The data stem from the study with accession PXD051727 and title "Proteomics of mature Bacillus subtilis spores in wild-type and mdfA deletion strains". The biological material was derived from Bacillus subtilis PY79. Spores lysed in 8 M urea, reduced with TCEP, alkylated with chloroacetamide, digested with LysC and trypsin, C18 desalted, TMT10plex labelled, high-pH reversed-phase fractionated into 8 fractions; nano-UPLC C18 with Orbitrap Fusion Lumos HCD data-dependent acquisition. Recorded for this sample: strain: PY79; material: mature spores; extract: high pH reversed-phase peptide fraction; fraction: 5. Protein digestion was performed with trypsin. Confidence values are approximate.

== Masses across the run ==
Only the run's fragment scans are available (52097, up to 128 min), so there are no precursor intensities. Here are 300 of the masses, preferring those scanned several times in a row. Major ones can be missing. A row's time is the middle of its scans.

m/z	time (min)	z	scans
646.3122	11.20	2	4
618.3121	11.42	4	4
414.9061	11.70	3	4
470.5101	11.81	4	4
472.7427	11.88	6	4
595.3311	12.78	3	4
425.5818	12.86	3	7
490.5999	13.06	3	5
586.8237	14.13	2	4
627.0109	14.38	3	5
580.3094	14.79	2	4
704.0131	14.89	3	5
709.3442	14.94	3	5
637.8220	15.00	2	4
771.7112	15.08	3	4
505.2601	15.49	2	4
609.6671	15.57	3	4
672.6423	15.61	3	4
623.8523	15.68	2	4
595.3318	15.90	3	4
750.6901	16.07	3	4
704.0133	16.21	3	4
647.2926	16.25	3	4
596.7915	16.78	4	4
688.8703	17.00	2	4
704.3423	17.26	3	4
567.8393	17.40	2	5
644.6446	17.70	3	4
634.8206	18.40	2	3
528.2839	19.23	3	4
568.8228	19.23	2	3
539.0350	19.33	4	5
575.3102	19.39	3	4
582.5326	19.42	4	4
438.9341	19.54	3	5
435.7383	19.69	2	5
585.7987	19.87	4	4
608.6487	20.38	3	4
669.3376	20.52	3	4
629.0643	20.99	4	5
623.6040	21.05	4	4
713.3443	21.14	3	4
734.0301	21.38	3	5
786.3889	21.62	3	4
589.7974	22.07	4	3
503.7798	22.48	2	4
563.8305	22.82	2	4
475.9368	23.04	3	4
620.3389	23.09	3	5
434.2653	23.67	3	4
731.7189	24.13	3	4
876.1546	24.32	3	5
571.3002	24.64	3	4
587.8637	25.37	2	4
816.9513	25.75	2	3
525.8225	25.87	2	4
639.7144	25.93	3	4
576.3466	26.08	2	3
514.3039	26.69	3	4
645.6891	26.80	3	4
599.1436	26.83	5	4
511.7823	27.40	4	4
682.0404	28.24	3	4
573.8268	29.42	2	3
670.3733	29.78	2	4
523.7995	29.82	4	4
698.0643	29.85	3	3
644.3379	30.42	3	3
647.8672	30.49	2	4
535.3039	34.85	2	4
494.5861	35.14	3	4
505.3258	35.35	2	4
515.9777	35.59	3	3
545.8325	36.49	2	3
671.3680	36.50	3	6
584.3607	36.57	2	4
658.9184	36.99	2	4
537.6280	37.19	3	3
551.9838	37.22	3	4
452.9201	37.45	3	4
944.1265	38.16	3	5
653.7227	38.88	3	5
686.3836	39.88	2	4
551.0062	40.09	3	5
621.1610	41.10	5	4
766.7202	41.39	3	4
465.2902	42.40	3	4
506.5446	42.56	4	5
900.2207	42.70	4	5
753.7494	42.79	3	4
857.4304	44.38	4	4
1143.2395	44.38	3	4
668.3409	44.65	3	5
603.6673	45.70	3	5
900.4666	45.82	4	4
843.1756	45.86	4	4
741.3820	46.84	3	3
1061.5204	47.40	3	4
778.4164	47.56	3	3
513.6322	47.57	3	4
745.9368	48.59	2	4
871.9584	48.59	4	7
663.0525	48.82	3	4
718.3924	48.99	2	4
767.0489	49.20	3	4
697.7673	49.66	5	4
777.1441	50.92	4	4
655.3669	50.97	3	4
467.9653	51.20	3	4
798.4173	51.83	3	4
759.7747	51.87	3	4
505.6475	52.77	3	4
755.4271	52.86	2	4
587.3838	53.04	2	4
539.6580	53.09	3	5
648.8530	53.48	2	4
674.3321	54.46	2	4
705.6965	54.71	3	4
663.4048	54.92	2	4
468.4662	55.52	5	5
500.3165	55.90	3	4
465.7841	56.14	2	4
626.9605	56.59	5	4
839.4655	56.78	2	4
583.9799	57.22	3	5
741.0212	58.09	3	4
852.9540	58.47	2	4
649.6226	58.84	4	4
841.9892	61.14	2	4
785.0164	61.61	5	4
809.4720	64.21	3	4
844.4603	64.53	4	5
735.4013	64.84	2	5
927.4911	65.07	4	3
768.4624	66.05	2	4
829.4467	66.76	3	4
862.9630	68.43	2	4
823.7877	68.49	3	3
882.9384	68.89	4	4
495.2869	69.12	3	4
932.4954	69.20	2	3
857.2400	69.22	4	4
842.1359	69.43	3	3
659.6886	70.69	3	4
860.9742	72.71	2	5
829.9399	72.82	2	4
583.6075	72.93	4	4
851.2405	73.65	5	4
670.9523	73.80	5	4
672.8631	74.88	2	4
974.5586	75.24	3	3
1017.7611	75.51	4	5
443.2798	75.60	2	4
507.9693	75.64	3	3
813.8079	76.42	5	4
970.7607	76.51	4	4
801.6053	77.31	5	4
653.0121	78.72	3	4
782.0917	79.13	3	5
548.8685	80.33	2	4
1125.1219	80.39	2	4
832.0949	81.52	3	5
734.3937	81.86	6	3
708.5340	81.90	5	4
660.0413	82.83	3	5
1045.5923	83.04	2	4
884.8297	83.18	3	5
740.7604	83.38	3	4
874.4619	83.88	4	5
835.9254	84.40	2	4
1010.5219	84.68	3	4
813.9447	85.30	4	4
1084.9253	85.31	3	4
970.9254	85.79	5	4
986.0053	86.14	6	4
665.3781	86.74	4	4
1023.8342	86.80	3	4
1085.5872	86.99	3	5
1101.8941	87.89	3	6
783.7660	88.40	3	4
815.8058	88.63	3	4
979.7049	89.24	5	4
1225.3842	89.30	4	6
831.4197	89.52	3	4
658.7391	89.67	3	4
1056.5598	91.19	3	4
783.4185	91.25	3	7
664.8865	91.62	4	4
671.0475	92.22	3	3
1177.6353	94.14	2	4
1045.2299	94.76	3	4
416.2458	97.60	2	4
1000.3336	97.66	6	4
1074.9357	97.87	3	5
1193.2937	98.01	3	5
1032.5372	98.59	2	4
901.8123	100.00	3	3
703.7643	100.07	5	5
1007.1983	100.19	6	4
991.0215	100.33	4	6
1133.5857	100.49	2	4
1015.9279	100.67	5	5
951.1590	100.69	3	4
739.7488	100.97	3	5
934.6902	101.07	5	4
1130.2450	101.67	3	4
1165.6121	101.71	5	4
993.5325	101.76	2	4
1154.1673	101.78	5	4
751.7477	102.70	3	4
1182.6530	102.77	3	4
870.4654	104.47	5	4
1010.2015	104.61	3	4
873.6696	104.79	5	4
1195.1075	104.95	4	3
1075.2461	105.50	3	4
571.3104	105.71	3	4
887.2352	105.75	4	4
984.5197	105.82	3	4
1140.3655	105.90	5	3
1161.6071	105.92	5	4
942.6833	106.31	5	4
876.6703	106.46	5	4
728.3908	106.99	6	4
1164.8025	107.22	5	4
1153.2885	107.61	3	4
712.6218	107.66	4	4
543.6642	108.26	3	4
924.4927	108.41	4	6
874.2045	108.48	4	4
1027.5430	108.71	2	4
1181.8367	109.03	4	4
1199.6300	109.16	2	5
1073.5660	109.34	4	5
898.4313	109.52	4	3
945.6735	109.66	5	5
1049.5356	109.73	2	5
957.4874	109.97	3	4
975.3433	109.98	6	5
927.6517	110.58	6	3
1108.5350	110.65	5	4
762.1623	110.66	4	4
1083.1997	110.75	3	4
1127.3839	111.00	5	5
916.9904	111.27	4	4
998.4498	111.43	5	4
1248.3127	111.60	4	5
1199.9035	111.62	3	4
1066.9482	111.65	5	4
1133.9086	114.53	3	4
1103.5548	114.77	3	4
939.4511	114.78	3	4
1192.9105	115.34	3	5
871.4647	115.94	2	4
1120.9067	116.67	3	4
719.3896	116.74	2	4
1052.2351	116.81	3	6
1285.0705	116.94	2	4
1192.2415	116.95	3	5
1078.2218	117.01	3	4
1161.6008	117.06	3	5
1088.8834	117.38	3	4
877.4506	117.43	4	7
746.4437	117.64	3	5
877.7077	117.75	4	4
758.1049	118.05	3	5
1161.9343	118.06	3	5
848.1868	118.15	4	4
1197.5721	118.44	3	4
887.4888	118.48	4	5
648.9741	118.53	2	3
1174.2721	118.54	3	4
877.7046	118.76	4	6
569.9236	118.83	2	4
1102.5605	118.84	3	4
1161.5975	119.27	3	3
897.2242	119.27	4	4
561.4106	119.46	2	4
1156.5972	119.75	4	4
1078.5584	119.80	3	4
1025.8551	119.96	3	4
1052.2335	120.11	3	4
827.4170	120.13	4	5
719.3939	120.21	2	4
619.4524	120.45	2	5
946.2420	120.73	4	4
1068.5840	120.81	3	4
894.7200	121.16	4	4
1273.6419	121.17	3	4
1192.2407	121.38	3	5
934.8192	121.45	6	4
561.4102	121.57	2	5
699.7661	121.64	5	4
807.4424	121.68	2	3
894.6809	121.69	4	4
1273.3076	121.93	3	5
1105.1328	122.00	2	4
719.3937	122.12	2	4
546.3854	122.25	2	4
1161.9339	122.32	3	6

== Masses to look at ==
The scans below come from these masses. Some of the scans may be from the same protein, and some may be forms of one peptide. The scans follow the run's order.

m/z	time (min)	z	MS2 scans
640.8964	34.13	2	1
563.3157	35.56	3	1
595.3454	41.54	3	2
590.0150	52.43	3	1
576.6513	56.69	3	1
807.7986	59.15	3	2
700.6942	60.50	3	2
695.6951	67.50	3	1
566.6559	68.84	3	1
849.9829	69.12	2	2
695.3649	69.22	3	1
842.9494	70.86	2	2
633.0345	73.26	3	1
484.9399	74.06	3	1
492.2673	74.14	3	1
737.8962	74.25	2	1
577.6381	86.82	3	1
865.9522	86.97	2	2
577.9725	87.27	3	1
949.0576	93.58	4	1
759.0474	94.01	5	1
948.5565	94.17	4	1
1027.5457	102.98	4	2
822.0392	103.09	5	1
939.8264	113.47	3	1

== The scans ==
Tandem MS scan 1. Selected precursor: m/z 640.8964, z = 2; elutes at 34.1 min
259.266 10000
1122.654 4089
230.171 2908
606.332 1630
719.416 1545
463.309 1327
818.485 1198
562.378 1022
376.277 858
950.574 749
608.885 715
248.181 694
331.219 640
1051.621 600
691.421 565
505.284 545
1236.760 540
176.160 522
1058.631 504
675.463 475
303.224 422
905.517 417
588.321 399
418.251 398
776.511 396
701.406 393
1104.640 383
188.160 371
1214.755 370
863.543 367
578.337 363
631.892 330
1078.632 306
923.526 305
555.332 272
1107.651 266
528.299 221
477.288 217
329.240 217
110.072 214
Putative peptide: [TMT6plex]-TSSTIVSK[TMT6plex] [99%]
Source protein: Iron-sulfur cluster assembly protein SufB (sufB, O32162)
Labelled peaks:
259.266 10000 [n/a]
1122.654 4089 [n/a]
230.171 2908 [cleaved tag]
606.332 1630 [b4]
719.416 1545 [b5]
463.309 1327 [y2]
818.485 1198 [b6]
562.378 1022 [y3]
376.277 858 [y1]
950.574 749 [y7]
608.885 715 [n/a]
248.181 694 [n/a]
331.219 640 [b1]
1051.621 600 [n/a]
691.421 565 [a5]
505.284 545 [b3]
1236.760 540 [n/a]
176.160 522 [n/a]
1058.631 504 [n/a]
675.463 475 [y4]
303.224 422 [a1]
905.517 417 [b7]
588.321 399 [b4-H2O]
418.251 398 [b2]
776.511 396 [y5]
701.406 393 [b5-H2O]
1104.640 383 [n/a]
188.160 371 [n/a]
1214.755 370 [n/a]
863.543 367 [y6]
578.337 363 [a4]
631.892 330 [precursor-H2O 2+]
1078.632 306 [n/a]
923.526 305 [n/a]
555.332 272 [n/a]
1107.651 266 [n/a]
528.299 221 [n/a]
477.288 217 [a3]
329.240 217 [n/a]
110.072 214 [n/a]

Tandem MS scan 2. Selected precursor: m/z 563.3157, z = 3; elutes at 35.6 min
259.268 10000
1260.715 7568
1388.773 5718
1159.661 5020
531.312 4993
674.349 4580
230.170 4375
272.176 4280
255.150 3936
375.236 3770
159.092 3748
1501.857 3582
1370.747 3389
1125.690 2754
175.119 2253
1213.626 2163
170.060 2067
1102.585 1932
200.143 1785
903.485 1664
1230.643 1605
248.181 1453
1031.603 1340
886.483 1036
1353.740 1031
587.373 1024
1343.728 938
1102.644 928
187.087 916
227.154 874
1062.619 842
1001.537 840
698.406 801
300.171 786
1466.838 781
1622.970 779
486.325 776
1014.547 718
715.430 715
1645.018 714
Putative peptide: WLQTGAK[TMT6plex]PSDTVR [99%]
Source protein: Small ribosomal subunit protein bS16 (rpsP, P21474)
Labelled peaks:
259.268 10000 [n/a]
1260.715 7568 [y10]
1388.773 5718 [y11]
1159.661 5020 [y9]
531.312 4993 [n/a]
674.349 4580 [y6]
230.170 4375 [cleaved tag]
272.176 4280 [a2]
255.150 3936 [n/a]
375.236 3770 [y3]
159.092 3748 [immonium W]
1501.857 3582 [y12]
1370.747 3389 [n/a]
1125.690 2754 [n/a]
175.119 2253 [y1]
1213.626 2163 [n/a]
170.060 2067 [n/a]
1102.585 1932 [n/a]
200.143 1785 [n/a]
903.485 1664 [n/a]
1230.643 1605 [n/a]
248.181 1453 [n/a]
1031.603 1340 [y7]
886.483 1036 [n/a]
1353.740 1031 [n/a]
587.373 1024 [internal-TGAK[TMT6plex]]
1343.728 938 [n/a]
1102.644 928 [y8]
187.087 916 [n/a]
227.154 874 [n/a]
1062.619 842 [n/a]
1001.537 840 [n/a]
698.406 801 [n/a]
300.171 786 [b2]
1466.838 781 [n/a]
1622.970 779 [n/a]
486.325 776 [internal-GAK[TMT6plex]]
1014.547 718 [n/a]
715.430 715 [n/a]
1645.018 714 [n/a]

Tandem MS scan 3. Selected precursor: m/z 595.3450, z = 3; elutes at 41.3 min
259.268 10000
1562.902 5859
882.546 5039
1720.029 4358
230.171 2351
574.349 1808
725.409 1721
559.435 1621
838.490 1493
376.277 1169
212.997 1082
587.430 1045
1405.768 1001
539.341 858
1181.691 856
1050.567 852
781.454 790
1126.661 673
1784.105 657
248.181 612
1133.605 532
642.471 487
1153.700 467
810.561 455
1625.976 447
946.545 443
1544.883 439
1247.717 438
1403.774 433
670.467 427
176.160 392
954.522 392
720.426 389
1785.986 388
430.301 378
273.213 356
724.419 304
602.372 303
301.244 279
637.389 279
Putative peptide: [TMT6plex]-K[TMT6plex]M[Oxidation]PDIGEYK[TMT6plex] [99%]
Source protein: Iron-sulfur cluster assembly protein SufB (sufB, O32162)
Labelled peaks:
259.268 10000 [n/a]
1562.902 5859 [n/a]
882.546 5039 [b4-CH4SO]
1720.029 4358 [n/a]
230.171 2351 [cleaved tag]
574.349 1808 [n/a]
725.409 1721 [y4]
559.435 1621 [a1]
838.490 1493 [y5]
376.277 1169 [y1]
212.997 1082 [n/a]
587.430 1045 [b1]
1405.768 1001 [n/a]
539.341 858 [y2]
1181.691 856 [b7-CH4SO]
1050.567 852 [y7]
781.454 790 [n/a]
1126.661 673 [n/a]
1784.105 657 [n/a]
248.181 612 [n/a]
1133.605 532 [y8-CH4SO]
642.471 487 [n/a]
1153.700 467 [n/a]
810.561 455 [n/a]
1625.976 447 [n/a]
946.545 443 [b4]
1544.883 439 [n/a]
1247.717 438 [n/a]
1403.774 433 [n/a]
670.467 427 [b2-CH4SO]
176.160 392 [n/a]
954.522 392 [n/a]
720.426 389 [n/a]
1785.986 388 [n/a]
430.301 378 [n/a]
273.213 356 [n/a]
724.419 304 [n/a]
602.372 303 [n/a]
301.244 279 [n/a]
637.389 279 [n/a]

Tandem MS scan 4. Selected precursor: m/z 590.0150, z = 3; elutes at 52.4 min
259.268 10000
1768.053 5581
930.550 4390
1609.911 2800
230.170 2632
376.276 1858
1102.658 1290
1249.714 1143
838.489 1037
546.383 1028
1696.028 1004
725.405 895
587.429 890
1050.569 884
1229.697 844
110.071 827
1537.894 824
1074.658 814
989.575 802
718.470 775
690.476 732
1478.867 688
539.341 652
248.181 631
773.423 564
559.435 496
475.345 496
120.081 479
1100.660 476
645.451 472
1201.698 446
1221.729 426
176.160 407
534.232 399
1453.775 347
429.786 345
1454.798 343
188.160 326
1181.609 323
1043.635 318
Compared with scan 3, the neutral mass is about 15.99 Da lighter. The peaks in common include scan 3's b1, y1, y2, y4, y5 and y7. Shifted by that mass: that scan's b4 to 930.550.
Putative peptide: [TMT6plex]-K[TMT6plex]MPDIGEYK[TMT6plex] [99%]
Source protein: Iron-sulfur cluster assembly protein SufB (sufB, O32162)
Labelled peaks:
259.268 10000 [n/a]
1768.053 5581 [n/a]
930.550 4390 [b4]
1609.911 2800 [n/a]
230.170 2632 [cleaved tag]
376.276 1858 [y1]
1102.658 1290 [n/a]
1249.714 1143 [n/a]
838.489 1037 [y5]
546.383 1028 [n/a]
1696.028 1004 [n/a]
725.405 895 [y4]
587.429 890 [b1]
1050.569 884 [y7]
1229.697 844 [b7]
110.071 827 [n/a]
1537.894 824 [n/a]
1074.658 814 [n/a]
989.575 802 [n/a]
718.470 775 [b2]
690.476 732 [a2]
1478.867 688 [n/a]
539.341 652 [y2]
248.181 631 [n/a]
773.423 564 [n/a]
559.435 496 [a1]
475.345 496 [n/a]
120.081 479 [n/a]
1100.660 476 [b6]
645.451 472 [n/a]
1201.698 446 [a7]
1221.729 426 [n/a]
176.160 407 [n/a]
534.232 399 [n/a]
1453.775 347 [n/a]
429.786 345 [n/a]
1454.798 343 [n/a]
188.160 326 [n/a]
1181.609 323 [y8]
1043.635 318 [b5]

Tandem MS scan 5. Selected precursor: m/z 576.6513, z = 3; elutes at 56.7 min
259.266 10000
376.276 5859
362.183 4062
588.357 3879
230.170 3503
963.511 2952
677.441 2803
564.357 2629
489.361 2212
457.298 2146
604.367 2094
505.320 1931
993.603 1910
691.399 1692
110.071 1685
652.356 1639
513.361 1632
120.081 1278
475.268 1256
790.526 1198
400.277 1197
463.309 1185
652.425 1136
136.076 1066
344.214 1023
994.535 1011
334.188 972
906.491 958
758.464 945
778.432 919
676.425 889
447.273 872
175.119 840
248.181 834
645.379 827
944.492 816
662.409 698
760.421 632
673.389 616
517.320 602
Putative peptide: [TMT6plex]-NLFSSQGIM[Oxidation]EK[TMT6plex] [99%]
Source protein: Small ribosomal subunit protein bS16 (rpsP, P21474)
Labelled peaks:
259.266 10000 [n/a]
376.276 5859 [y1]
362.183 4062 [n/a]
588.357 3879 [y3-CH4SO]
230.170 3503 [cleaved tag]
963.511 2952 [b7]
677.441 2803 [n/a]
564.357 2629 [n/a]
489.361 2212 [n/a]
457.298 2146 [b2]
604.367 2094 [b3]
505.320 1931 [y2]
993.603 1910 [n/a]
691.399 1692 [b4]
110.071 1685 [n/a]
652.356 1639 [y3]
513.361 1632 [n/a]
120.081 1278 [immonium F]
475.268 1256 [n/a]
790.526 1198 [n/a]
400.277 1197 [n/a]
463.309 1185 [n/a]
652.425 1136 [n/a]
136.076 1066 [n/a]
344.214 1023 [b1]
994.535 1011 [n/a]
334.188 972 [n/a]
906.491 958 [b6]
758.464 945 [y5-CH4SO]
778.432 919 [b5]
676.425 889 [n/a]
447.273 872 [n/a]
175.119 840 [n/a]
248.181 834 [n/a]
645.379 827 [n/a]
944.492 816 [n/a]
662.409 698 [n/a]
760.421 632 [b5-H2O]
673.389 616 [b4-H2O]
517.320 602 [n/a]

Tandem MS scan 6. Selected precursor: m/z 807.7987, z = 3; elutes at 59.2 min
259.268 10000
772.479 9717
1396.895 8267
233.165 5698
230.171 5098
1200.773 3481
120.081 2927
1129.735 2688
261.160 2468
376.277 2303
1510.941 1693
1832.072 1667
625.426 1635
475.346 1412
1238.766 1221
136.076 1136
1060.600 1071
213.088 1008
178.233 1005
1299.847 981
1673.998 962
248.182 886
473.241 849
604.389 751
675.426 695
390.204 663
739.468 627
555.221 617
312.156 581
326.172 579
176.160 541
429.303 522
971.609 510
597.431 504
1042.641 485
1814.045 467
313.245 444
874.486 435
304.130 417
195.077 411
Putative peptide: FIETVGTYNPVAK[TMT6plex]PAEVK[TMT6plex] [99%]
Source protein: Small ribosomal subunit protein bS16 (rpsP, P21474)
Labelled peaks:
259.268 10000 [n/a]
772.479 9717 [y5]
1396.895 8267 [y9]
233.165 5698 [a2]
230.171 5098 [cleaved tag]
1200.773 3481 [y7]
120.081 2927 [immonium F]
1129.735 2688 [y6]
261.160 2468 [b2]
376.277 2303 [y1]
1510.941 1693 [y10]
1832.072 1667 [y13]
625.426 1635 [internal-PVAK[TMT6plex]]
475.346 1412 [y2]
1238.766 1221 [n/a]
136.076 1136 [immonium Y]
1060.600 1071 [n/a]
213.088 1008 [n/a]
178.233 1005 [n/a]
1299.847 981 [y8]
1673.998 962 [y11]
248.182 886 [n/a]
473.241 849 [b4-H2O]
604.389 751 [y3]
675.426 695 [y4]
390.204 663 [b3]
739.468 627 [n/a]
555.221 617 [n/a]
312.156 581 [n/a]
326.172 579 [n/a]
176.160 541 [n/a]
429.303 522 [internal-AK[TMT6plex]]
971.609 510 [n/a]
597.431 504 [n/a]
1042.641 485 [n/a]
1814.045 467 [n/a]
313.245 444 [n/a]
874.486 435 [n/a]
304.130 417 [n/a]
195.077 411 [n/a]

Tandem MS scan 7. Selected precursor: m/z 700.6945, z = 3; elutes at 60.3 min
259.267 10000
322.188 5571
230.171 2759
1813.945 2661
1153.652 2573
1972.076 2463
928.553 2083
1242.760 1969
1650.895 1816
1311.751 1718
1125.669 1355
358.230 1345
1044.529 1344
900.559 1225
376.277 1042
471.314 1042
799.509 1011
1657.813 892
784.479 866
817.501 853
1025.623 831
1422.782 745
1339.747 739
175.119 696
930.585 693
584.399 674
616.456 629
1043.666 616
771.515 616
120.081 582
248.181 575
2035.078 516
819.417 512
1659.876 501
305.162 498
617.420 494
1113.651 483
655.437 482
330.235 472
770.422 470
Putative peptide: [TMT6plex]-M[Oxidation]K[TMT6plex]EEPQWM[Oxidation]LDFR [60%] or anything else [40%]
Source protein: Iron-sulfur cluster assembly protein SufB (sufB, O32162), if the peptide is right
Labelled peaks:
259.267 10000 [n/a]
322.188 5571 [y2]
230.171 2759 [cleaved tag]
1813.945 2661 [n/a]
1153.652 2573 [n/a]
1972.076 2463 [n/a]
928.553 2083 [b4-CH4SO]
1242.760 1969 [n/a]
1650.895 1816 [n/a]
1311.751 1718 [n/a]
1125.669 1355 [n/a]
358.230 1345 [n/a]
1044.529 1344 [y8-CH4SO]
900.559 1225 [n/a]
376.277 1042 [n/a]
471.314 1042 [n/a]
799.509 1011 [b3-CH4SO]
1657.813 892 [n/a]
784.479 866 [n/a]
817.501 853 [n/a]
1025.623 831 [n/a]
1422.782 745 [n/a]
1339.747 739 [b7-CH4SO]
175.119 696 [y1]
930.585 693 [n/a]
584.399 674 [n/a]
616.456 629 [n/a]
1043.666 616 [n/a]
771.515 616 [n/a]
120.081 582 [immonium F]
248.181 575 [n/a]
2035.078 516 [n/a]
819.417 512 [y6-CH4SO]
1659.876 501 [y11-CH4SO]
305.162 498 [y2-NH3]
617.420 494 [n/a]
1113.651 483 [n/a]
655.437 482 [n/a]
330.235 472 [n/a]
770.422 470 [n/a]

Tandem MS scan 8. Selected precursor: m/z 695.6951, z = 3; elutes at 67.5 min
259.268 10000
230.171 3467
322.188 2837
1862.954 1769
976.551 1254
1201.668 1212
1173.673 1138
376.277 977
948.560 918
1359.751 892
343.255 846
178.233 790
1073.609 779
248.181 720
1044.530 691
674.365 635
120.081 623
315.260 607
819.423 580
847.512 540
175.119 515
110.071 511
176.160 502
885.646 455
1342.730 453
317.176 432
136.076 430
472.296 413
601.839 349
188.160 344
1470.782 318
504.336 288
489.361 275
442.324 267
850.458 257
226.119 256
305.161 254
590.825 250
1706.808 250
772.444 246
Putative peptide: [TMT6plex]-MK[TMT6plex]EEPQWM[Oxidation]LDFR as its M+1 isotope [95%]
Source protein: Iron-sulfur cluster assembly protein SufB (sufB, O32162)
Labelled peaks:
259.268 10000 [n/a]
230.171 3467 [cleaved tag]
322.188 2837 [y2]
1862.954 1769 [n/a]
976.551 1254 [b4]
1201.668 1212 [b6]
1173.673 1138 [a6]
376.277 977 [n/a]
948.560 918 [a4]
1359.751 892 [n/a]
343.255 846 [n/a]
178.233 790 [n/a]
1073.609 779 [b5]
248.181 720 [n/a]
1044.530 691 [y8-CH4SO]
674.365 635 [n/a]
120.081 623 [immonium F]
315.260 607 [n/a]
819.423 580 [n/a]
847.512 540 [b3]
175.119 515 [y1]
110.071 511 [n/a]
176.160 502 [n/a]
885.646 455 [n/a]
1342.730 453 [n/a]
317.176 432 [n/a]
136.076 430 [n/a]
472.296 413 [n/a]
601.839 349 [n/a]
188.160 344 [n/a]
1470.782 318 [b8-CH4SO]
504.336 288 [n/a]
489.361 275 [n/a]
442.324 267 [n/a]
850.458 257 [n/a]
226.119 256 [n/a]
305.161 254 [y2-NH3]
590.825 250 [n/a]
1706.808 250 [n/a]
772.444 246 [n/a]

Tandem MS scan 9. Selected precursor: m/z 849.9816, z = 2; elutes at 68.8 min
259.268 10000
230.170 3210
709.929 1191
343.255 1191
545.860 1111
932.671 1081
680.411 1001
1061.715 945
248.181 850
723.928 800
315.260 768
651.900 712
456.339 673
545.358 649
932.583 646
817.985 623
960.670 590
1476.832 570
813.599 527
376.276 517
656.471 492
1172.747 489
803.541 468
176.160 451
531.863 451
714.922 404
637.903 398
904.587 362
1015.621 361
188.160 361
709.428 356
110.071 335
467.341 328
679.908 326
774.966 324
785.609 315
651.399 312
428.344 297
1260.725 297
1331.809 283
Putative peptide: [TMT6plex]-LIK[TMT6plex]FEM[Oxidation]EGSIG as its M+1 isotope [70%] or anything else [30%]
Source protein: Iron-sulfur cluster assembly protein SufB (sufB, O32162), if the peptide is right
Labelled peaks:
259.268 10000 [n/a]
230.170 3210 [cleaved tag]
709.929 1191 [n/a]
343.255 1191 [b1]
545.860 1111 [b5 2+ 13C]
932.671 1081 [a4]
680.411 1001 [n/a]
1061.715 945 [n/a]
248.181 850 [n/a]
723.928 800 [n/a]
315.260 768 [a1]
651.900 712 [n/a]
456.339 673 [b2]
545.358 649 [b5 2+]
932.583 646 [n/a]
817.985 623 [n/a]
960.670 590 [b4]
1476.832 570 [n/a]
813.599 527 [b3]
376.276 517 [n/a]
656.471 492 [n/a]
1172.747 489 [b6-CH4SO]
803.541 468 [n/a]
176.160 451 [n/a]
531.863 451 [n/a]
714.922 404 [n/a]
637.903 398 [n/a]
904.587 362 [n/a]
1015.621 361 [n/a]
188.160 361 [n/a]
709.428 356 [n/a]
110.071 335 [n/a]
467.341 328 [n/a]
679.908 326 [n/a]
774.966 324 [n/a]
785.609 315 [a3]
651.399 312 [n/a]
428.344 297 [a2]
1260.725 297 [n/a]
1331.809 283 [n/a]

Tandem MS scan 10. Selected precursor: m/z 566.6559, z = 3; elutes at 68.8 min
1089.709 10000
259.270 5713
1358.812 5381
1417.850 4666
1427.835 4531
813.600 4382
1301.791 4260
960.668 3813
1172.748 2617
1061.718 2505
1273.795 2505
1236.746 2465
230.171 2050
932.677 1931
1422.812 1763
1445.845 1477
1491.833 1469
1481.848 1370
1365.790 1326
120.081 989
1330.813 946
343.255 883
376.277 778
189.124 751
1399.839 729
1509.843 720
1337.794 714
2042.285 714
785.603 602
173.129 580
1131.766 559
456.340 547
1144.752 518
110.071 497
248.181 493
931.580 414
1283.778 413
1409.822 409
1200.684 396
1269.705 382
Putative peptide: [TMT6plex]-LIK[TMT6plex]FEM[Oxidation]EGSIG [99%]
Source protein: Iron-sulfur cluster assembly protein SufB (sufB, O32162)
Labelled peaks:
1089.709 10000 [b5]
259.270 5713 [n/a]
1358.812 5381 [b8-CH4SO]
1417.850 4666 [n/a]
1427.835 4531 [n/a]
813.600 4382 [b3]
1301.791 4260 [b7-CH4SO]
960.668 3813 [b4]
1172.748 2617 [b6-CH4SO]
1061.718 2505 [a5]
1273.795 2505 [n/a]
1236.746 2465 [b6]
230.171 2050 [cleaved tag]
932.677 1931 [a4]
1422.812 1763 [b8]
1445.845 1477 [b9-CH4SO]
1491.833 1469 [b9-H2O]
1481.848 1370 [a9]
1365.790 1326 [b7]
120.081 989 [immonium F]
1330.813 946 [n/a]
343.255 883 [b1]
376.277 778 [n/a]
189.124 751 [y2]
1399.839 729 [n/a]
1509.843 720 [b9]
1337.794 714 [a7]
2042.285 714 [n/a]
785.603 602 [a3]
173.129 580 [n/a]
1131.766 559 [n/a]
456.340 547 [b2]
1144.752 518 [n/a]
110.071 497 [n/a]
248.181 493 [n/a]
931.580 414 [n/a]
1283.778 413 [n/a]
1409.822 409 [n/a]
1200.684 396 [n/a]
1269.705 382 [n/a]

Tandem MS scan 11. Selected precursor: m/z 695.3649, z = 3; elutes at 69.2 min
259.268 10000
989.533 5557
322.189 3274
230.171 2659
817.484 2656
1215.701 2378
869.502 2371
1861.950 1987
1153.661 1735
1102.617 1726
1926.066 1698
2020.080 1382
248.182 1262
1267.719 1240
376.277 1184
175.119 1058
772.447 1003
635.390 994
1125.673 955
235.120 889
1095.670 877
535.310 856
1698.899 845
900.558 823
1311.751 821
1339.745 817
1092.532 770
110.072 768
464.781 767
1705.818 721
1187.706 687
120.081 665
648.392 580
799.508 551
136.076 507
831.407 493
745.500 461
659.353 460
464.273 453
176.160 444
Putative peptide: [TMT6plex]-M[Oxidation]K[TMT6plex]EEPQWMLDFR [85%] or anything else [15%]
Source protein: Iron-sulfur cluster assembly protein SufB (sufB, O32162)
Labelled peaks:
259.268 10000 [n/a]
989.533 5557 [n/a]
322.189 3274 [y2]
230.171 2659 [cleaved tag]
817.484 2656 [n/a]
1215.701 2378 [n/a]
869.502 2371 [n/a]
1861.950 1987 [n/a]
1153.661 1735 [b6-CH4SO]
1102.617 1726 [n/a]
1926.066 1698 [n/a]
2020.080 1382 [n/a]
248.182 1262 [n/a]
1267.719 1240 [n/a]
376.277 1184 [n/a]
175.119 1058 [y1]
772.447 1003 [n/a]
635.390 994 [n/a]
1125.673 955 [n/a]
235.120 889 [n/a]
1095.670 877 [n/a]
535.310 856 [n/a]
1698.899 845 [b10-CH4SO]
900.558 823 [n/a]
1311.751 821 [n/a]
1339.745 817 [b7-CH4SO]
1092.532 770 [y8]
110.072 768 [n/a]
464.781 767 [n/a]
1705.818 721 [n/a]
1187.706 687 [n/a]
120.081 665 [immonium F]
648.392 580 [n/a]
799.508 551 [b3-CH4SO]
136.076 507 [n/a]
831.407 493 [n/a]
745.500 461 [n/a]
659.353 460 [n/a]
464.273 453 [n/a]
176.160 444 [n/a]

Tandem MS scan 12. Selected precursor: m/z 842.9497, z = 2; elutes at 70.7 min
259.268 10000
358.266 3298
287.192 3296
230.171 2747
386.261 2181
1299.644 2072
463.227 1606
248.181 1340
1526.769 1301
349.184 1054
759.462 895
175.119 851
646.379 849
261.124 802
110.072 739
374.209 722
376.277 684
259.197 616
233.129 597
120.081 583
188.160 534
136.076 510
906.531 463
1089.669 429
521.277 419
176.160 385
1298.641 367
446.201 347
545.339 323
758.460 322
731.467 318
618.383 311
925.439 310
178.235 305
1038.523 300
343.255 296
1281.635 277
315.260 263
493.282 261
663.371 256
Putative peptide: unassigned

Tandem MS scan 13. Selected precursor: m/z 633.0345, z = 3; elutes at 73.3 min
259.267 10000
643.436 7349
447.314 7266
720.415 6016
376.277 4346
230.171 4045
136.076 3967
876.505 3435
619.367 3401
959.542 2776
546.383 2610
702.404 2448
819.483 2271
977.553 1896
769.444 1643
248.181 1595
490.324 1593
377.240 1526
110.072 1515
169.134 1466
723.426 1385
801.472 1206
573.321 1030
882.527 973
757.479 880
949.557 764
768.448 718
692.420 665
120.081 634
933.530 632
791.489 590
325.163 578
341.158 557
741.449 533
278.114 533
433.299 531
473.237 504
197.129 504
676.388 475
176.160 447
Putative peptide: [TMT6plex]-FIETVGTYNPVAK[TMT6plex] [99%]
Source protein: Small ribosomal subunit protein bS16 (rpsP, P21474)
Labelled peaks:
259.267 10000 [n/a]
643.436 7349 [y4]
447.314 7266 [y2]
720.415 6016 [b4]
376.277 4346 [y1]
230.171 4045 [cleaved tag]
136.076 3967 [immonium Y]
876.505 3435 [b6]
619.367 3401 [b3]
959.542 2776 [b7-H2O]
546.383 2610 [y3]
702.404 2448 [b4-H2O]
819.483 2271 [b5]
977.553 1896 [b7]
769.444 1643 [n/a]
248.181 1595 [n/a]
490.324 1593 [b2]
377.240 1526 [b1]
110.072 1515 [n/a]
169.134 1466 [internal-PV-CO]
723.426 1385 [n/a]
801.472 1206 [b5-H2O]
573.321 1030 [n/a]
882.527 973 [n/a]
757.479 880 [y5]
949.557 764 [a7]
768.448 718 [n/a]
692.420 665 [a4]
120.081 634 [immonium F]
933.530 632 [n/a]
791.489 590 [a5]
325.163 578 [n/a]
341.158 557 [n/a]
741.449 533 [n/a]
278.114 533 [internal-YN]
433.299 531 [n/a]
473.237 504 [n/a]
197.129 504 [internal-PV]
676.388 475 [n/a]
176.160 447 [n/a]

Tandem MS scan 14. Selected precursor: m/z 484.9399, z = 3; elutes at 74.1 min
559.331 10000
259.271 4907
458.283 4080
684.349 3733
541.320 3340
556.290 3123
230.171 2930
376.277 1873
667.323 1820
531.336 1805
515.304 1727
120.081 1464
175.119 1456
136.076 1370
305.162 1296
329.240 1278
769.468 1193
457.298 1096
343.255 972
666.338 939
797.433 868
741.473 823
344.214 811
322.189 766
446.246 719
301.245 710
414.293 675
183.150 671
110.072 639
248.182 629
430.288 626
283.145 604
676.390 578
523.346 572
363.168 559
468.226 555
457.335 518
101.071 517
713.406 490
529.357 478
Putative peptide: [TMT6plex]-VETPLQAYFR [99%]
Source protein: Iron-sulfur cluster assembly protein SufB (sufB, O32162)
Labelled peaks:
559.331 10000 [b3]
259.271 4907 [n/a]
458.283 4080 [b2]
684.349 3733 [y5]
541.320 3340 [b3-H2O]
556.290 3123 [y4]
230.171 2930 [cleaved tag]
376.277 1873 [n/a]
667.323 1820 [y5-NH3]
531.336 1805 [a3]
515.304 1727 [n/a]
120.081 1464 [immonium F]
175.119 1456 [y1]
136.076 1370 [immonium Y]
305.162 1296 [y2-NH3]
329.240 1278 [b1]
769.468 1193 [b5]
457.298 1096 [n/a]
343.255 972 [n/a]
666.338 939 [n/a]
797.433 868 [y6]
741.473 823 [a5]
344.214 811 [n/a]
322.189 766 [y2]
446.246 719 [n/a]
301.245 710 [a1]
414.293 675 [n/a]
183.150 671 [n/a]
110.072 639 [n/a]
248.182 629 [n/a]
430.288 626 [a2]
283.145 604 [n/a]
676.390 578 [n/a]
523.346 572 [n/a]
363.168 559 [internal-QAY]
468.226 555 [y3-NH3]
457.335 518 [n/a]
101.071 517 [immonium Q]
713.406 490 [n/a]
529.357 478 [n/a]

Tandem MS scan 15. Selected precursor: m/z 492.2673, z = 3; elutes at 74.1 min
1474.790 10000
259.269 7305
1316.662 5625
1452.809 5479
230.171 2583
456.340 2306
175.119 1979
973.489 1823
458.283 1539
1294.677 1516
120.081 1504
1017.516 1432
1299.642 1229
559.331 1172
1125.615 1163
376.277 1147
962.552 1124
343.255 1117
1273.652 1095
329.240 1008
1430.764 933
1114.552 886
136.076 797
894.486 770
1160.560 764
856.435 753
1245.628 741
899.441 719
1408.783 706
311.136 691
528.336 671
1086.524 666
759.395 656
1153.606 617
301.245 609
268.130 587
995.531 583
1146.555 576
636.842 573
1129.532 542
Putative peptide: [TMT6plex]-VETPLQAYFR with a sodium ion in place of a proton (+21.982 Da) (unlocalised) [40%] or anything else [60%]
Source protein: Iron-sulfur cluster assembly protein SufB (sufB, O32162), if the peptide is right
Labelled peaks:
1474.790 10000 [precursor]
259.269 7305 [n/a]
1316.662 5625 [n/a]
1452.809 5479 [n/a]
230.171 2583 [cleaved tag]
456.340 2306 [n/a]
175.119 1979 [y1]
973.489 1823 [n/a]
458.283 1539 [n/a]
1294.677 1516 [n/a]
120.081 1504 [immonium F]
1017.516 1432 [n/a]
1299.642 1229 [n/a]
559.331 1172 [n/a]
1125.615 1163 [a8]
376.277 1147 [n/a]
962.552 1124 [n/a]
343.255 1117 [n/a]
1273.652 1095 [n/a]
329.240 1008 [b1]
1430.764 933 [n/a]
1114.552 886 [n/a]
136.076 797 [immonium Y]
894.486 770 [y7]
1160.560 764 [n/a]
856.435 753 [n/a]
1245.628 741 [n/a]
899.441 719 [n/a]
1408.783 706 [n/a]
311.136 691 [n/a]
528.336 671 [n/a]
1086.524 666 [n/a]
759.395 656 [n/a]
1153.606 617 [b8]
301.245 609 [a1]
268.130 587 [n/a]
995.531 583 [y8]
1146.555 576 [y9]
636.842 573 [n/a]
1129.532 542 [y9-NH3]

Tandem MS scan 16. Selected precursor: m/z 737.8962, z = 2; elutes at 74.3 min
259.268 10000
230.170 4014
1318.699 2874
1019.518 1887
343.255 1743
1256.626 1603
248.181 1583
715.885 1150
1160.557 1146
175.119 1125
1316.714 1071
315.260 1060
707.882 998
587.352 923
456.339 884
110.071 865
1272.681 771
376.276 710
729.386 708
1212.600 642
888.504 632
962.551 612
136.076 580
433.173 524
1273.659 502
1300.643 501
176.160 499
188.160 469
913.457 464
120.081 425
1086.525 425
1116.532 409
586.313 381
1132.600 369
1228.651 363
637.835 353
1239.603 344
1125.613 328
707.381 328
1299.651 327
Putative peptide: [TMT6plex]-VETPLQAYFR plus a sodium ion in place of a proton (+21.982 Da), site not determined [35%] or anything else [65%]
Source protein: Iron-sulfur cluster assembly protein SufB (sufB, O32162), if the peptide is right
Labelled peaks:
259.268 10000 [n/a]
230.170 4014 [cleaved tag]
1318.699 2874 [n/a]
1019.518 1887 [n/a]
343.255 1743 [n/a]
1256.626 1603 [n/a]
248.181 1583 [n/a]
715.885 1150 [n/a]
1160.557 1146 [n/a]
175.119 1125 [y1]
1316.714 1071 [n/a]
315.260 1060 [n/a]
707.882 998 [n/a]
587.352 923 [n/a]
456.339 884 [n/a]
110.071 865 [n/a]
1272.681 771 [n/a]
376.276 710 [n/a]
729.386 708 [precursor-NH3 2+]
1212.600 642 [n/a]
888.504 632 [n/a]
962.551 612 [n/a]
136.076 580 [immonium Y]
433.173 524 [n/a]
1273.659 502 [n/a]
1300.643 501 [n/a]
176.160 499 [n/a]
188.160 469 [n/a]
913.457 464 [n/a]
120.081 425 [immonium F]
1086.525 425 [n/a]
1116.532 409 [n/a]
586.313 381 [n/a]
1132.600 369 [n/a]
1228.651 363 [n/a]
637.835 353 [n/a]
1239.603 344 [n/a]
1125.613 328 [n/a]
707.381 328 [n/a]
1299.651 327 [n/a]

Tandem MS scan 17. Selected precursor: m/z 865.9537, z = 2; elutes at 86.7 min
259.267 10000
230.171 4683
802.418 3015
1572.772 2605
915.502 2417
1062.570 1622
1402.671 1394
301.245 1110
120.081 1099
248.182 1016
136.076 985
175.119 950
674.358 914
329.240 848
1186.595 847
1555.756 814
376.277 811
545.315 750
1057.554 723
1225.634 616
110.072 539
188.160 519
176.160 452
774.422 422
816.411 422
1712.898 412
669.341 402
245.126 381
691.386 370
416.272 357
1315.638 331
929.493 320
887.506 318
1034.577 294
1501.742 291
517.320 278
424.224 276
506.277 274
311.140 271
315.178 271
Putative peptide: [TMT6plex]-VSEEQLFYLMSR [99%]
Source protein: Iron-sulfur cluster assembly protein SufB (sufB, O32162)
Labelled peaks:
259.267 10000 [n/a]
230.171 4683 [cleaved tag]
802.418 3015 [b5]
1572.772 2605 [n/a]
915.502 2417 [b6]
1062.570 1622 [b7]
1402.671 1394 [y11]
301.245 1110 [a1]
120.081 1099 [immonium F]
248.182 1016 [n/a]
136.076 985 [immonium Y]
175.119 950 [y1]
674.358 914 [b4]
329.240 848 [b1]
1186.595 847 [y9]
1555.756 814 [n/a]
376.277 811 [n/a]
545.315 750 [b3]
1057.554 723 [y8]
1225.634 616 [b8]
110.072 539 [n/a]
188.160 519 [n/a]
176.160 452 [n/a]
774.422 422 [a5]
816.411 422 [y6]
1712.898 412 [n/a]
669.341 402 [y5]
245.126 381 [y2-NH3]
691.386 370 [n/a]
416.272 357 [b2]
1315.638 331 [y10]
929.493 320 [y7]
887.506 318 [a6]
1034.577 294 [a7]
1501.742 291 [n/a]
517.320 278 [a3]
424.224 276 [internal-LFY]
506.277 274 [y4]
311.140 271 [internal-FY]
315.178 271 [n/a]

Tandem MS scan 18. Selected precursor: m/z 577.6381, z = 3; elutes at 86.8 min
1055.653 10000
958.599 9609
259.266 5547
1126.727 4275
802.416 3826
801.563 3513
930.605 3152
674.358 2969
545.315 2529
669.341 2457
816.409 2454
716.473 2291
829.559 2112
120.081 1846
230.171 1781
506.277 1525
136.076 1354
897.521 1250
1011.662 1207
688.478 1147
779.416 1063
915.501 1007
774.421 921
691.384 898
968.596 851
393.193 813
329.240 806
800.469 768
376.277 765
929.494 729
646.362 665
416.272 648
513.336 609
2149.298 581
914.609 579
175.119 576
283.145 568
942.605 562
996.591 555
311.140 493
Same neutral mass as scan 17, in a different charge state and at about the same time. Shared peaks include that scan's b4, b5, b6, y1, y4, y5, y6 and y7.
Putative peptide: [TMT6plex]-VSEEQLFYLMSR [99%]
Source protein: Iron-sulfur cluster assembly protein SufB (sufB, O32162)
Labelled peaks:
1055.653 10000 [n/a]
958.599 9609 [n/a]
259.266 5547 [n/a]
1126.727 4275 [n/a]
802.416 3826 [b5]
801.563 3513 [n/a]
930.605 3152 [n/a]
674.358 2969 [b4]
545.315 2529 [b3]
669.341 2457 [y5]
816.409 2454 [y6]
716.473 2291 [n/a]
829.559 2112 [n/a]
120.081 1846 [immonium F]
230.171 1781 [cleaved tag]
506.277 1525 [y4]
136.076 1354 [immonium Y]
897.521 1250 [n/a]
1011.662 1207 [n/a]
688.478 1147 [n/a]
779.416 1063 [n/a]
915.501 1007 [b6]
774.421 921 [a5]
691.384 898 [n/a]
968.596 851 [n/a]
393.193 813 [y3]
329.240 806 [b1]
800.469 768 [n/a]
376.277 765 [n/a]
929.494 729 [y7]
646.362 665 [a4]
416.272 648 [b2]
513.336 609 [n/a]
2149.298 581 [n/a]
914.609 579 [n/a]
175.119 576 [y1]
283.145 568 [n/a]
942.605 562 [n/a]
996.591 555 [n/a]
311.140 493 [n/a]

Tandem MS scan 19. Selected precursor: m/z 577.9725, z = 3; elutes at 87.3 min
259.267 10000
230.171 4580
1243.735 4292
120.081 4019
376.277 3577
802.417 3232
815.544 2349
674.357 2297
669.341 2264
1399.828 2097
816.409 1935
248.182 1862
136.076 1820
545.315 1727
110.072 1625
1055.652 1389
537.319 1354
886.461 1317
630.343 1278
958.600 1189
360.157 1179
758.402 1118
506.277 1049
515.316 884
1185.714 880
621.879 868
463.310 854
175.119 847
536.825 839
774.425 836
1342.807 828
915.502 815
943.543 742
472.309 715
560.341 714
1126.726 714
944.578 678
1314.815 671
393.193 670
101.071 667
Putative peptide: [TMT6plex]-VSEEQLFYLMSR as its M+1 isotope [99%]
Source protein: Iron-sulfur cluster assembly protein SufB (sufB, O32162)
Labelled peaks:
259.267 10000 [n/a]
230.171 4580 [cleaved tag]
1243.735 4292 [n/a]
120.081 4019 [immonium F]
376.277 3577 [n/a]
802.417 3232 [b5]
815.544 2349 [n/a]
674.357 2297 [b4]
669.341 2264 [y5]
1399.828 2097 [n/a]
816.409 1935 [y6]
248.182 1862 [n/a]
136.076 1820 [immonium Y]
545.315 1727 [b3]
110.072 1625 [n/a]
1055.652 1389 [n/a]
537.319 1354 [n/a]
886.461 1317 [n/a]
630.343 1278 [n/a]
958.600 1189 [n/a]
360.157 1179 [n/a]
758.402 1118 [n/a]
506.277 1049 [y4]
515.316 884 [n/a]
1185.714 880 [n/a]
621.879 868 [n/a]
463.310 854 [n/a]
175.119 847 [y1]
536.825 839 [n/a]
774.425 836 [a5]
1342.807 828 [n/a]
915.502 815 [b6]
943.543 742 [n/a]
472.309 715 [n/a]
560.341 714 [n/a]
1126.726 714 [n/a]
944.578 678 [n/a]
1314.815 671 [n/a]
393.193 670 [y3]
101.071 667 [immonium Q]

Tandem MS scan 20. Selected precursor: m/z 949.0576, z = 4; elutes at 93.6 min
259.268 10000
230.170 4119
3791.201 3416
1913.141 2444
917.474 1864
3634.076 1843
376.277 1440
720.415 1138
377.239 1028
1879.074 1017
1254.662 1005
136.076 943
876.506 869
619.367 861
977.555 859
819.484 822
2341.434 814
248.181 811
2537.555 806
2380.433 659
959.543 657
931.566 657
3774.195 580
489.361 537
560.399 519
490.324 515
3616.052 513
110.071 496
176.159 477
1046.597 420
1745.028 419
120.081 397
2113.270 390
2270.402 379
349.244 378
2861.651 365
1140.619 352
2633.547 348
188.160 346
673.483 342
Putative peptide: [TMT6plex]-FIETVGTYNPVAK[TMT6plex]PAEVK[TMT6plex]IDEELALK[TMT6plex] as its M+2 isotope [99%]
Source protein: Small ribosomal subunit protein bS16 (rpsP, P21474)
Labelled peaks:
259.268 10000 [n/a]
230.170 4119 [cleaved tag]
3791.201 3416 [precursor]
1913.141 2444 [y13]
917.474 1864 [n/a]
3634.076 1843 [n/a]
376.277 1440 [y1]
720.415 1138 [b4]
377.239 1028 [b1]
1879.074 1017 [b13]
1254.662 1005 [b9]
136.076 943 [immonium Y]
876.506 869 [b6]
619.367 861 [b3]
977.555 859 [b7]
819.484 822 [b5]
2341.434 814 [y15]
248.181 811 [n/a]
2537.555 806 [y17]
2380.433 659 [n/a]
959.543 657 [b7-H2O]
931.566 657 [y6]
3774.195 580 [n/a]
489.361 537 [y2]
560.399 519 [y3]
490.324 515 [b2]
3616.052 513 [n/a]
110.071 496 [n/a]
176.159 477 [n/a]
1046.597 420 [y7]
1745.028 419 [n/a]
120.081 397 [immonium F]
2113.270 390 [n/a]
2270.402 379 [y14]
349.244 378 [a1]
2861.651 365 [n/a]
1140.619 352 [b8]
2633.547 348 [n/a]
188.160 346 [n/a]
673.483 342 [y4]

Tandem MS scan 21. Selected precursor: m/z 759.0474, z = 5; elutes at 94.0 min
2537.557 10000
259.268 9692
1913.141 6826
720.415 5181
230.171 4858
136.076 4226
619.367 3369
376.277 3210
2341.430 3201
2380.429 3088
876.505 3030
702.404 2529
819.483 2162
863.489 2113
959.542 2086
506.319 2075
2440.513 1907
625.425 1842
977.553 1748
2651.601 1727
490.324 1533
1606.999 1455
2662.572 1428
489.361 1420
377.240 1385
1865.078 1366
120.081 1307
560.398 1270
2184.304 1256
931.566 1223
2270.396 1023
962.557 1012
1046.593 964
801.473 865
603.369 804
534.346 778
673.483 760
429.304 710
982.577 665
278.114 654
Against scan 13, this peptide measures about 1894.12 Da heavier. Recurring here: scan 13's b1, b2, b3, b4, b5, b6, b7 and y1. Moved by the same mass: scan 13's y2 to 2341.430 (y15 here), y3 to 2440.513 (y16 here), y4 to 2537.557 (y17 here), y5 to 2651.601 (y18 here).
Putative peptide: [TMT6plex]-FIETVGTYNPVAK[TMT6plex]PAEVK[TMT6plex]IDEELALK[TMT6plex] [99%]
Source protein: Small ribosomal subunit protein bS16 (rpsP, P21474)
Labelled peaks:
2537.557 10000 [y17]
259.268 9692 [n/a]
1913.141 6826 [y13]
720.415 5181 [b4]
230.171 4858 [cleaved tag]
136.076 4226 [immonium Y]
619.367 3369 [b3]
376.277 3210 [y1]
2341.430 3201 [y15]
2380.429 3088 [n/a]
876.505 3030 [b6]
702.404 2529 [b4-H2O]
819.483 2162 [b5]
863.489 2113 [n/a]
959.542 2086 [b7-H2O]
506.319 2075 [y9 3+]
2440.513 1907 [y16]
625.425 1842 [internal-PVAK[TMT6plex]]
977.553 1748 [b7]
2651.601 1727 [y18]
490.324 1533 [b2]
1606.999 1455 [n/a]
2662.572 1428 [n/a]
489.361 1420 [y2]
377.240 1385 [b1]
1865.078 1366 [n/a]
120.081 1307 [immonium F]
560.398 1270 [y3]
2184.304 1256 [n/a]
931.566 1223 [y6]
2270.396 1023 [y14]
962.557 1012 [n/a]
1046.593 964 [y7]
801.473 865 [b5-H2O]
603.369 804 [n/a]
534.346 778 [n/a]
673.483 760 [y4]
429.304 710 [internal-AK[TMT6plex]]
982.577 665 [n/a]
278.114 654 [internal-YN]
Apparently also in the isolation window: [TMT6plex]-YLPPYVFYGVNYAAAEDISHSAK[TMT6plex]/4 at m/z 759.15, with 534.346 y3, 603.369 b3, 863.489 b5, 962.557 b6

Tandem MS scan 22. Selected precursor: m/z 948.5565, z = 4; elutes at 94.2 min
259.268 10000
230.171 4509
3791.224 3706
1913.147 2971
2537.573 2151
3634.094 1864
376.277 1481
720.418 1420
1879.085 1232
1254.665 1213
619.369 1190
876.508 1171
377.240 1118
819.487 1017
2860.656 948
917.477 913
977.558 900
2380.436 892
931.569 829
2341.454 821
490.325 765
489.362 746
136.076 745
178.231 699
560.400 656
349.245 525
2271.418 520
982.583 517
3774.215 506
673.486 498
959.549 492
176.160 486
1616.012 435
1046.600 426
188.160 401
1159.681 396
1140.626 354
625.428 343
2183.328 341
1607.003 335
The same neutral mass as scan 21, in a different charge state and at about the same time. Recurring here: that scan's y2, y3, y4, y6, y7, y13, y15 and y17.
Putative peptide: [TMT6plex]-FIETVGTYNPVAK[TMT6plex]PAEVK[TMT6plex]IDEELALK[TMT6plex] [99%]
Source protein: Small ribosomal subunit protein bS16 (rpsP, P21474)
Labelled peaks:
259.268 10000 [n/a]
230.171 4509 [cleaved tag]
3791.224 3706 [precursor]
1913.147 2971 [y13]
2537.573 2151 [y17]
3634.094 1864 [n/a]
376.277 1481 [y1]
720.418 1420 [b4]
1879.085 1232 [b13]
1254.665 1213 [b9]
619.369 1190 [b3]
876.508 1171 [b6]
377.240 1118 [b1]
819.487 1017 [b5]
2860.656 948 [b20]
917.477 913 [n/a]
977.558 900 [b7]
2380.436 892 [n/a]
931.569 829 [y6]
2341.454 821 [y15]
490.325 765 [b2]
489.362 746 [y2]
136.076 745 [immonium Y]
178.231 699 [n/a]
560.400 656 [y3]
349.245 525 [a1]
2271.418 520 [n/a]
982.583 517 [n/a]
3774.215 506 [n/a]
673.486 498 [y4]
959.549 492 [b7-H2O]
176.160 486 [n/a]
1616.012 435 [y10]
1046.600 426 [y7]
188.160 401 [n/a]
1159.681 396 [y8]
1140.626 354 [b8]
625.428 343 [internal-PVAK[TMT6plex]]
2183.328 341 [n/a]
1607.003 335 [n/a]

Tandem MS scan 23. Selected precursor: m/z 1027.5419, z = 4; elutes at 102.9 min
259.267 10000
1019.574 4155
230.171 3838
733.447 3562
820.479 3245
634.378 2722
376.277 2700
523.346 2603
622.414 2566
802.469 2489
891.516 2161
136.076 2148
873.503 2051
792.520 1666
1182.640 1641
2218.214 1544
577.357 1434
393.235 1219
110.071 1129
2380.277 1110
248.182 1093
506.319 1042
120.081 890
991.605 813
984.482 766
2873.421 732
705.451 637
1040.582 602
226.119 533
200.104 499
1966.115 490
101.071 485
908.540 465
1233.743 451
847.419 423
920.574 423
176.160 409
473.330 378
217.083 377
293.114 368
Putative peptide: [TMT6plex]-YLAGVSAQYESEVVYHNMK[TMT6plex]EDLEAQGIVFK[TMT6plex] as its M+2 isotope [65%] or [TMT6plex]-YLAGVSAQYESEVVYHN[Deamidated]MK[TMT6plex]EDLEAQGIVFK[TMT6plex] as its M+1 isotope [35%]
The 1 Da shift has two readings: isotope or deamidation.
Source protein: Iron-sulfur cluster assembly protein SufB (sufB, O32162)
Labelled peaks (best match):
259.267 10000 [n/a]
1019.574 4155 [b8]
230.171 3838 [cleaved tag]
733.447 3562 [b5]
820.479 3245 [b6]
634.378 2722 [b4]
376.277 2700 [y1]
523.346 2603 [y2]
622.414 2566 [y3]
802.469 2489 [b6-H2O]
891.516 2161 [b7]
136.076 2148 [immonium Y]
873.503 2051 [b7-H2O]
792.520 1666 [y5]
1182.640 1641 [b9]
2218.214 1544 [n/a]
577.357 1434 [b3]
393.235 1219 [b1]
110.071 1129 [immonium H]
2380.277 1110 [y16]
248.182 1093 [n/a]
506.319 1042 [b2]
120.081 890 [immonium F]
991.605 813 [n/a]
984.482 766 [n/a]
2873.421 732 [n/a]
705.451 637 [a5]
1040.582 602 [y14 2+]
226.119 533 [n/a]
200.104 499 [internal-AQ]
1966.115 490 [y13]
101.071 485 [immonium Q]
908.540 465 [n/a]
1233.743 451 [y9]
847.419 423 [n/a]
920.574 423 [y6]
176.160 409 [n/a]
473.330 378 [n/a]
217.083 377 [internal-ES]
293.114 368 [internal-YE]

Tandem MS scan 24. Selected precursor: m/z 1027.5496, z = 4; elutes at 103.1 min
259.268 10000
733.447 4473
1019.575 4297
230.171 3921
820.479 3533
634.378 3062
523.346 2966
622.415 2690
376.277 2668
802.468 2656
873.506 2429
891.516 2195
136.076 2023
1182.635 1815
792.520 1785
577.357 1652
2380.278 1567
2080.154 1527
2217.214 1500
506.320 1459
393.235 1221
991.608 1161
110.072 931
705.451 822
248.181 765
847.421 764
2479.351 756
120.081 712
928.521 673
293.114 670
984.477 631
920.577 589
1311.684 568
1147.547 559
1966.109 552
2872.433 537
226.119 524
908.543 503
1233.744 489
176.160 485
Putative peptide: [TMT6plex]-YLAGVSAQYESEVVYHNMK[TMT6plex]EDLEAQGIVFK[TMT6plex] as its M+2 isotope [99%]
Source protein: Iron-sulfur cluster assembly protein SufB (sufB, O32162)
Labelled peaks:
259.268 10000 [n/a]
733.447 4473 [b5]
1019.575 4297 [b8]
230.171 3921 [cleaved tag]
820.479 3533 [b6]
634.378 3062 [b4]
523.346 2966 [y2]
622.415 2690 [y3]
376.277 2668 [y1]
802.468 2656 [b6-H2O]
873.506 2429 [b7-H2O]
891.516 2195 [b7]
136.076 2023 [immonium Y]
1182.635 1815 [b9]
792.520 1785 [y5]
577.357 1652 [b3]
2380.278 1567 [y16]
2080.154 1527 [y14]
2217.214 1500 [y15]
506.320 1459 [b2]
393.235 1221 [b1]
991.608 1161 [y7]
110.072 931 [immonium H]
705.451 822 [a5]
248.181 765 [n/a]
847.421 764 [n/a]
2479.351 756 [y17]
120.081 712 [immonium F]
928.521 673 [n/a]
293.114 670 [internal-YE]
984.477 631 [n/a]
920.577 589 [y6]
1311.684 568 [b10]
1147.547 559 [n/a]
1966.109 552 [y13]
2872.433 537 [b21]
226.119 524 [n/a]
908.543 503 [n/a]
1233.744 489 [y9]
176.160 485 [n/a]

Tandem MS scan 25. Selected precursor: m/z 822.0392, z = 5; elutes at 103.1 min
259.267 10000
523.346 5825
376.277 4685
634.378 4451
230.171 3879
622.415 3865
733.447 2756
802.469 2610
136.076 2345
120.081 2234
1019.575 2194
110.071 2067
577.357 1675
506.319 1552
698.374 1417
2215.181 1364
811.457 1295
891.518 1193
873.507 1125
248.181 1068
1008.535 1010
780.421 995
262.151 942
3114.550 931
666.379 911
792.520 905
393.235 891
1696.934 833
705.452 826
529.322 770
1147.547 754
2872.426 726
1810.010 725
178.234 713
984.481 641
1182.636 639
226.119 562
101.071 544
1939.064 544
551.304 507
Putative peptide: [TMT6plex]-YLAGVSAQYESEVVYHNMK[TMT6plex]EDLEAQGIVFK[TMT6plex] as its M+1 isotope [90%]
Source protein: Iron-sulfur cluster assembly protein SufB (sufB, O32162)
Labelled peaks:
259.267 10000 [n/a]
523.346 5825 [y2]
376.277 4685 [y1]
634.378 4451 [b4]
230.171 3879 [cleaved tag]
622.415 3865 [y3]
733.447 2756 [b5]
802.469 2610 [b6-H2O]
136.076 2345 [immonium Y]
120.081 2234 [immonium F]
1019.575 2194 [b8]
110.071 2067 [immonium H]
577.357 1675 [b3]
506.319 1552 [b2]
698.374 1417 [n/a]
2215.181 1364 [n/a]
811.457 1295 [n/a]
891.518 1193 [b7]
873.507 1125 [b7-H2O]
248.181 1068 [n/a]
1008.535 1010 [n/a]
780.421 995 [n/a]
262.151 942 [n/a]
3114.550 931 [b23]
666.379 911 [y10-NH3 2+]
792.520 905 [y5]
393.235 891 [b1]
1696.934 833 [n/a]
705.452 826 [a5]
529.322 770 [n/a]
1147.547 754 [n/a]
2872.426 726 [b21]
1810.010 725 [n/a]
178.234 713 [n/a]
984.481 641 [n/a]
1182.636 639 [b9]
226.119 562 [n/a]
101.071 544 [immonium Q]
1939.064 544 [n/a]
551.304 507 [n/a]

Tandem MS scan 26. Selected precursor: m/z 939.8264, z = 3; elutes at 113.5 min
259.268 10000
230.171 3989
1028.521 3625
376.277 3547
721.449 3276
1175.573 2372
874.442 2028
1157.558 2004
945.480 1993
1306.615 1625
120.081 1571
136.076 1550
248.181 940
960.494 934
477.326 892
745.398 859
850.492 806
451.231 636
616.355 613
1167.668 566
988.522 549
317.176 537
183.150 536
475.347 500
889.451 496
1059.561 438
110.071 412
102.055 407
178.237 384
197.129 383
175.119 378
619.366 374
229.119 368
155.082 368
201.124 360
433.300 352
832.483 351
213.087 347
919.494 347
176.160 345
Putative peptide: [TMT6plex]-GISEEEATEMIVMGFIEPFTK[TMT6plex] as its M+1 isotope [99%]
Source protein: Iron-sulfur cluster assembly protein SufB (sufB, O32162)
Labelled peaks:
259.268 10000 [n/a]
230.171 3989 [cleaved tag]
1028.521 3625 [b8-H2O]
376.277 3547 [y1]
721.449 3276 [y4]
1175.573 2372 [b9]
874.442 2028 [b6]
1157.558 2004 [b9-H2O]
945.480 1993 [b7]
1306.615 1625 [b10]
120.081 1571 [immonium F]
136.076 1550 [n/a]
248.181 940 [n/a]
960.494 934 [n/a]
477.326 892 [y2]
745.398 859 [b5]
850.492 806 [y5]
451.231 636 [n/a]
616.355 613 [b4]
1167.668 566 [y8]
988.522 549 [n/a]
317.176 537 [n/a]
183.150 536 [n/a]
475.347 500 [n/a]
889.451 496 [n/a]
1059.561 438 [n/a]
110.071 412 [n/a]
102.055 407 [immonium E]
178.237 384 [n/a]
197.129 383 [n/a]
175.119 378 [n/a]
619.366 374 [n/a]
229.119 368 [n/a]
155.082 368 [n/a]
201.124 360 [internal-IS]
433.300 352 [n/a]
832.483 351 [y5-H2O]
213.087 347 [n/a]
919.494 347 [n/a]
176.160 345 [n/a]

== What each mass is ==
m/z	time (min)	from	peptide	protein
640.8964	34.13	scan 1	[TMT6plex]-TSSTIVSK[TMT6plex]	sufB
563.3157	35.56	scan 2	WLQTGAK[TMT6plex]PSDTVR	rpsP
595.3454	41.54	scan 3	[TMT6plex]-K[TMT6plex]M[Oxidation]PDIGEYK[TMT6plex]	sufB
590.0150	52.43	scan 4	[TMT6plex]-K[TMT6plex]MPDIGEYK[TMT6plex]	sufB
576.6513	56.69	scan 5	[TMT6plex]-NLFSSQGIM[Oxidation]EK[TMT6plex]	rpsP
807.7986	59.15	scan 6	FIETVGTYNPVAK[TMT6plex]PAEVK[TMT6plex]	rpsP
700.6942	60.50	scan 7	[TMT6plex]-M[Oxidation]K[TMT6plex]EEPQWM[Oxidation]LDFR (uncertain)	sufB, if the peptide is right
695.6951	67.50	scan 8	[TMT6plex]-MK[TMT6plex]EEPQWM[Oxidation]LDFR as its M+1 isotope	sufB
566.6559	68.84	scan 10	[TMT6plex]-LIK[TMT6plex]FEM[Oxidation]EGSIG	sufB
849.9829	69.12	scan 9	[TMT6plex]-LIK[TMT6plex]FEM[Oxidation]EGSIG as its M+1 isotope (uncertain)	sufB, if the peptide is right
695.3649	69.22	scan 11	[TMT6plex]-M[Oxidation]K[TMT6plex]EEPQWMLDFR	sufB
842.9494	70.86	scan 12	unknown	-
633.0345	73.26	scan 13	[TMT6plex]-FIETVGTYNPVAK[TMT6plex]	rpsP
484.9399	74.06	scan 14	[TMT6plex]-VETPLQAYFR	sufB
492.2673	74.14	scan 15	[TMT6plex]-VETPLQAYFR + a sodium ion in place of a proton (+21.982 Da) (site open) (only a guess)	sufB, if the peptide is right
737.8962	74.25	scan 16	[TMT6plex]-VETPLQAYFR and a sodium ion in place of a proton (+21.982 Da), position not fixed by the fragments (only a guess)	sufB, if the peptide is right
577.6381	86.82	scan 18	[TMT6plex]-VSEEQLFYLMSR	sufB
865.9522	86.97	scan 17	[TMT6plex]-VSEEQLFYLMSR	sufB
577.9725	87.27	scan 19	[TMT6plex]-VSEEQLFYLMSR as its M+1 isotope	sufB
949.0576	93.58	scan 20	[TMT6plex]-FIETVGTYNPVAK[TMT6plex]PAEVK[TMT6plex]IDEELALK[TMT6plex] as its M+2 isotope	rpsP
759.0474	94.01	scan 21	[TMT6plex]-FIETVGTYNPVAK[TMT6plex]PAEVK[TMT6plex]IDEELALK[TMT6plex]	rpsP
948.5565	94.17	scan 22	[TMT6plex]-FIETVGTYNPVAK[TMT6plex]PAEVK[TMT6plex]IDEELALK[TMT6plex]	rpsP
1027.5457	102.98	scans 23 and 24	[TMT6plex]-YLAGVSAQYESEVVYHNMK[TMT6plex]EDLEAQGIVFK[TMT6plex] as its M+2 isotope	sufB
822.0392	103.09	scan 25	[TMT6plex]-YLAGVSAQYESEVVYHNMK[TMT6plex]EDLEAQGIVFK[TMT6plex] as its M+1 isotope	sufB
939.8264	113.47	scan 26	[TMT6plex]-GISEEEATEMIVMGFIEPFTK[TMT6plex] as its M+1 isotope	sufB

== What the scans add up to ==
- Scans 1, 3, 4, 8, 10, 11, 14, 17, 18, 19, 23, 24, 25 and 26: 8 peptides of Iron-sulfur cluster assembly protein SufB (sufB, O32162). These scans cover residues 4-12, 40-51, 115-144, 194-203, 338-345, 410-442 and 455-465 of its 465 residues. Scans 7, 9, 15 and 16 may belong here too.
- Scans 2, 5, 6, 13, 20, 21 and 22: 5 peptides of Small ribosomal subunit protein bS16 (rpsP, P21474). These scans cover residues 33-82 of its 90 residues.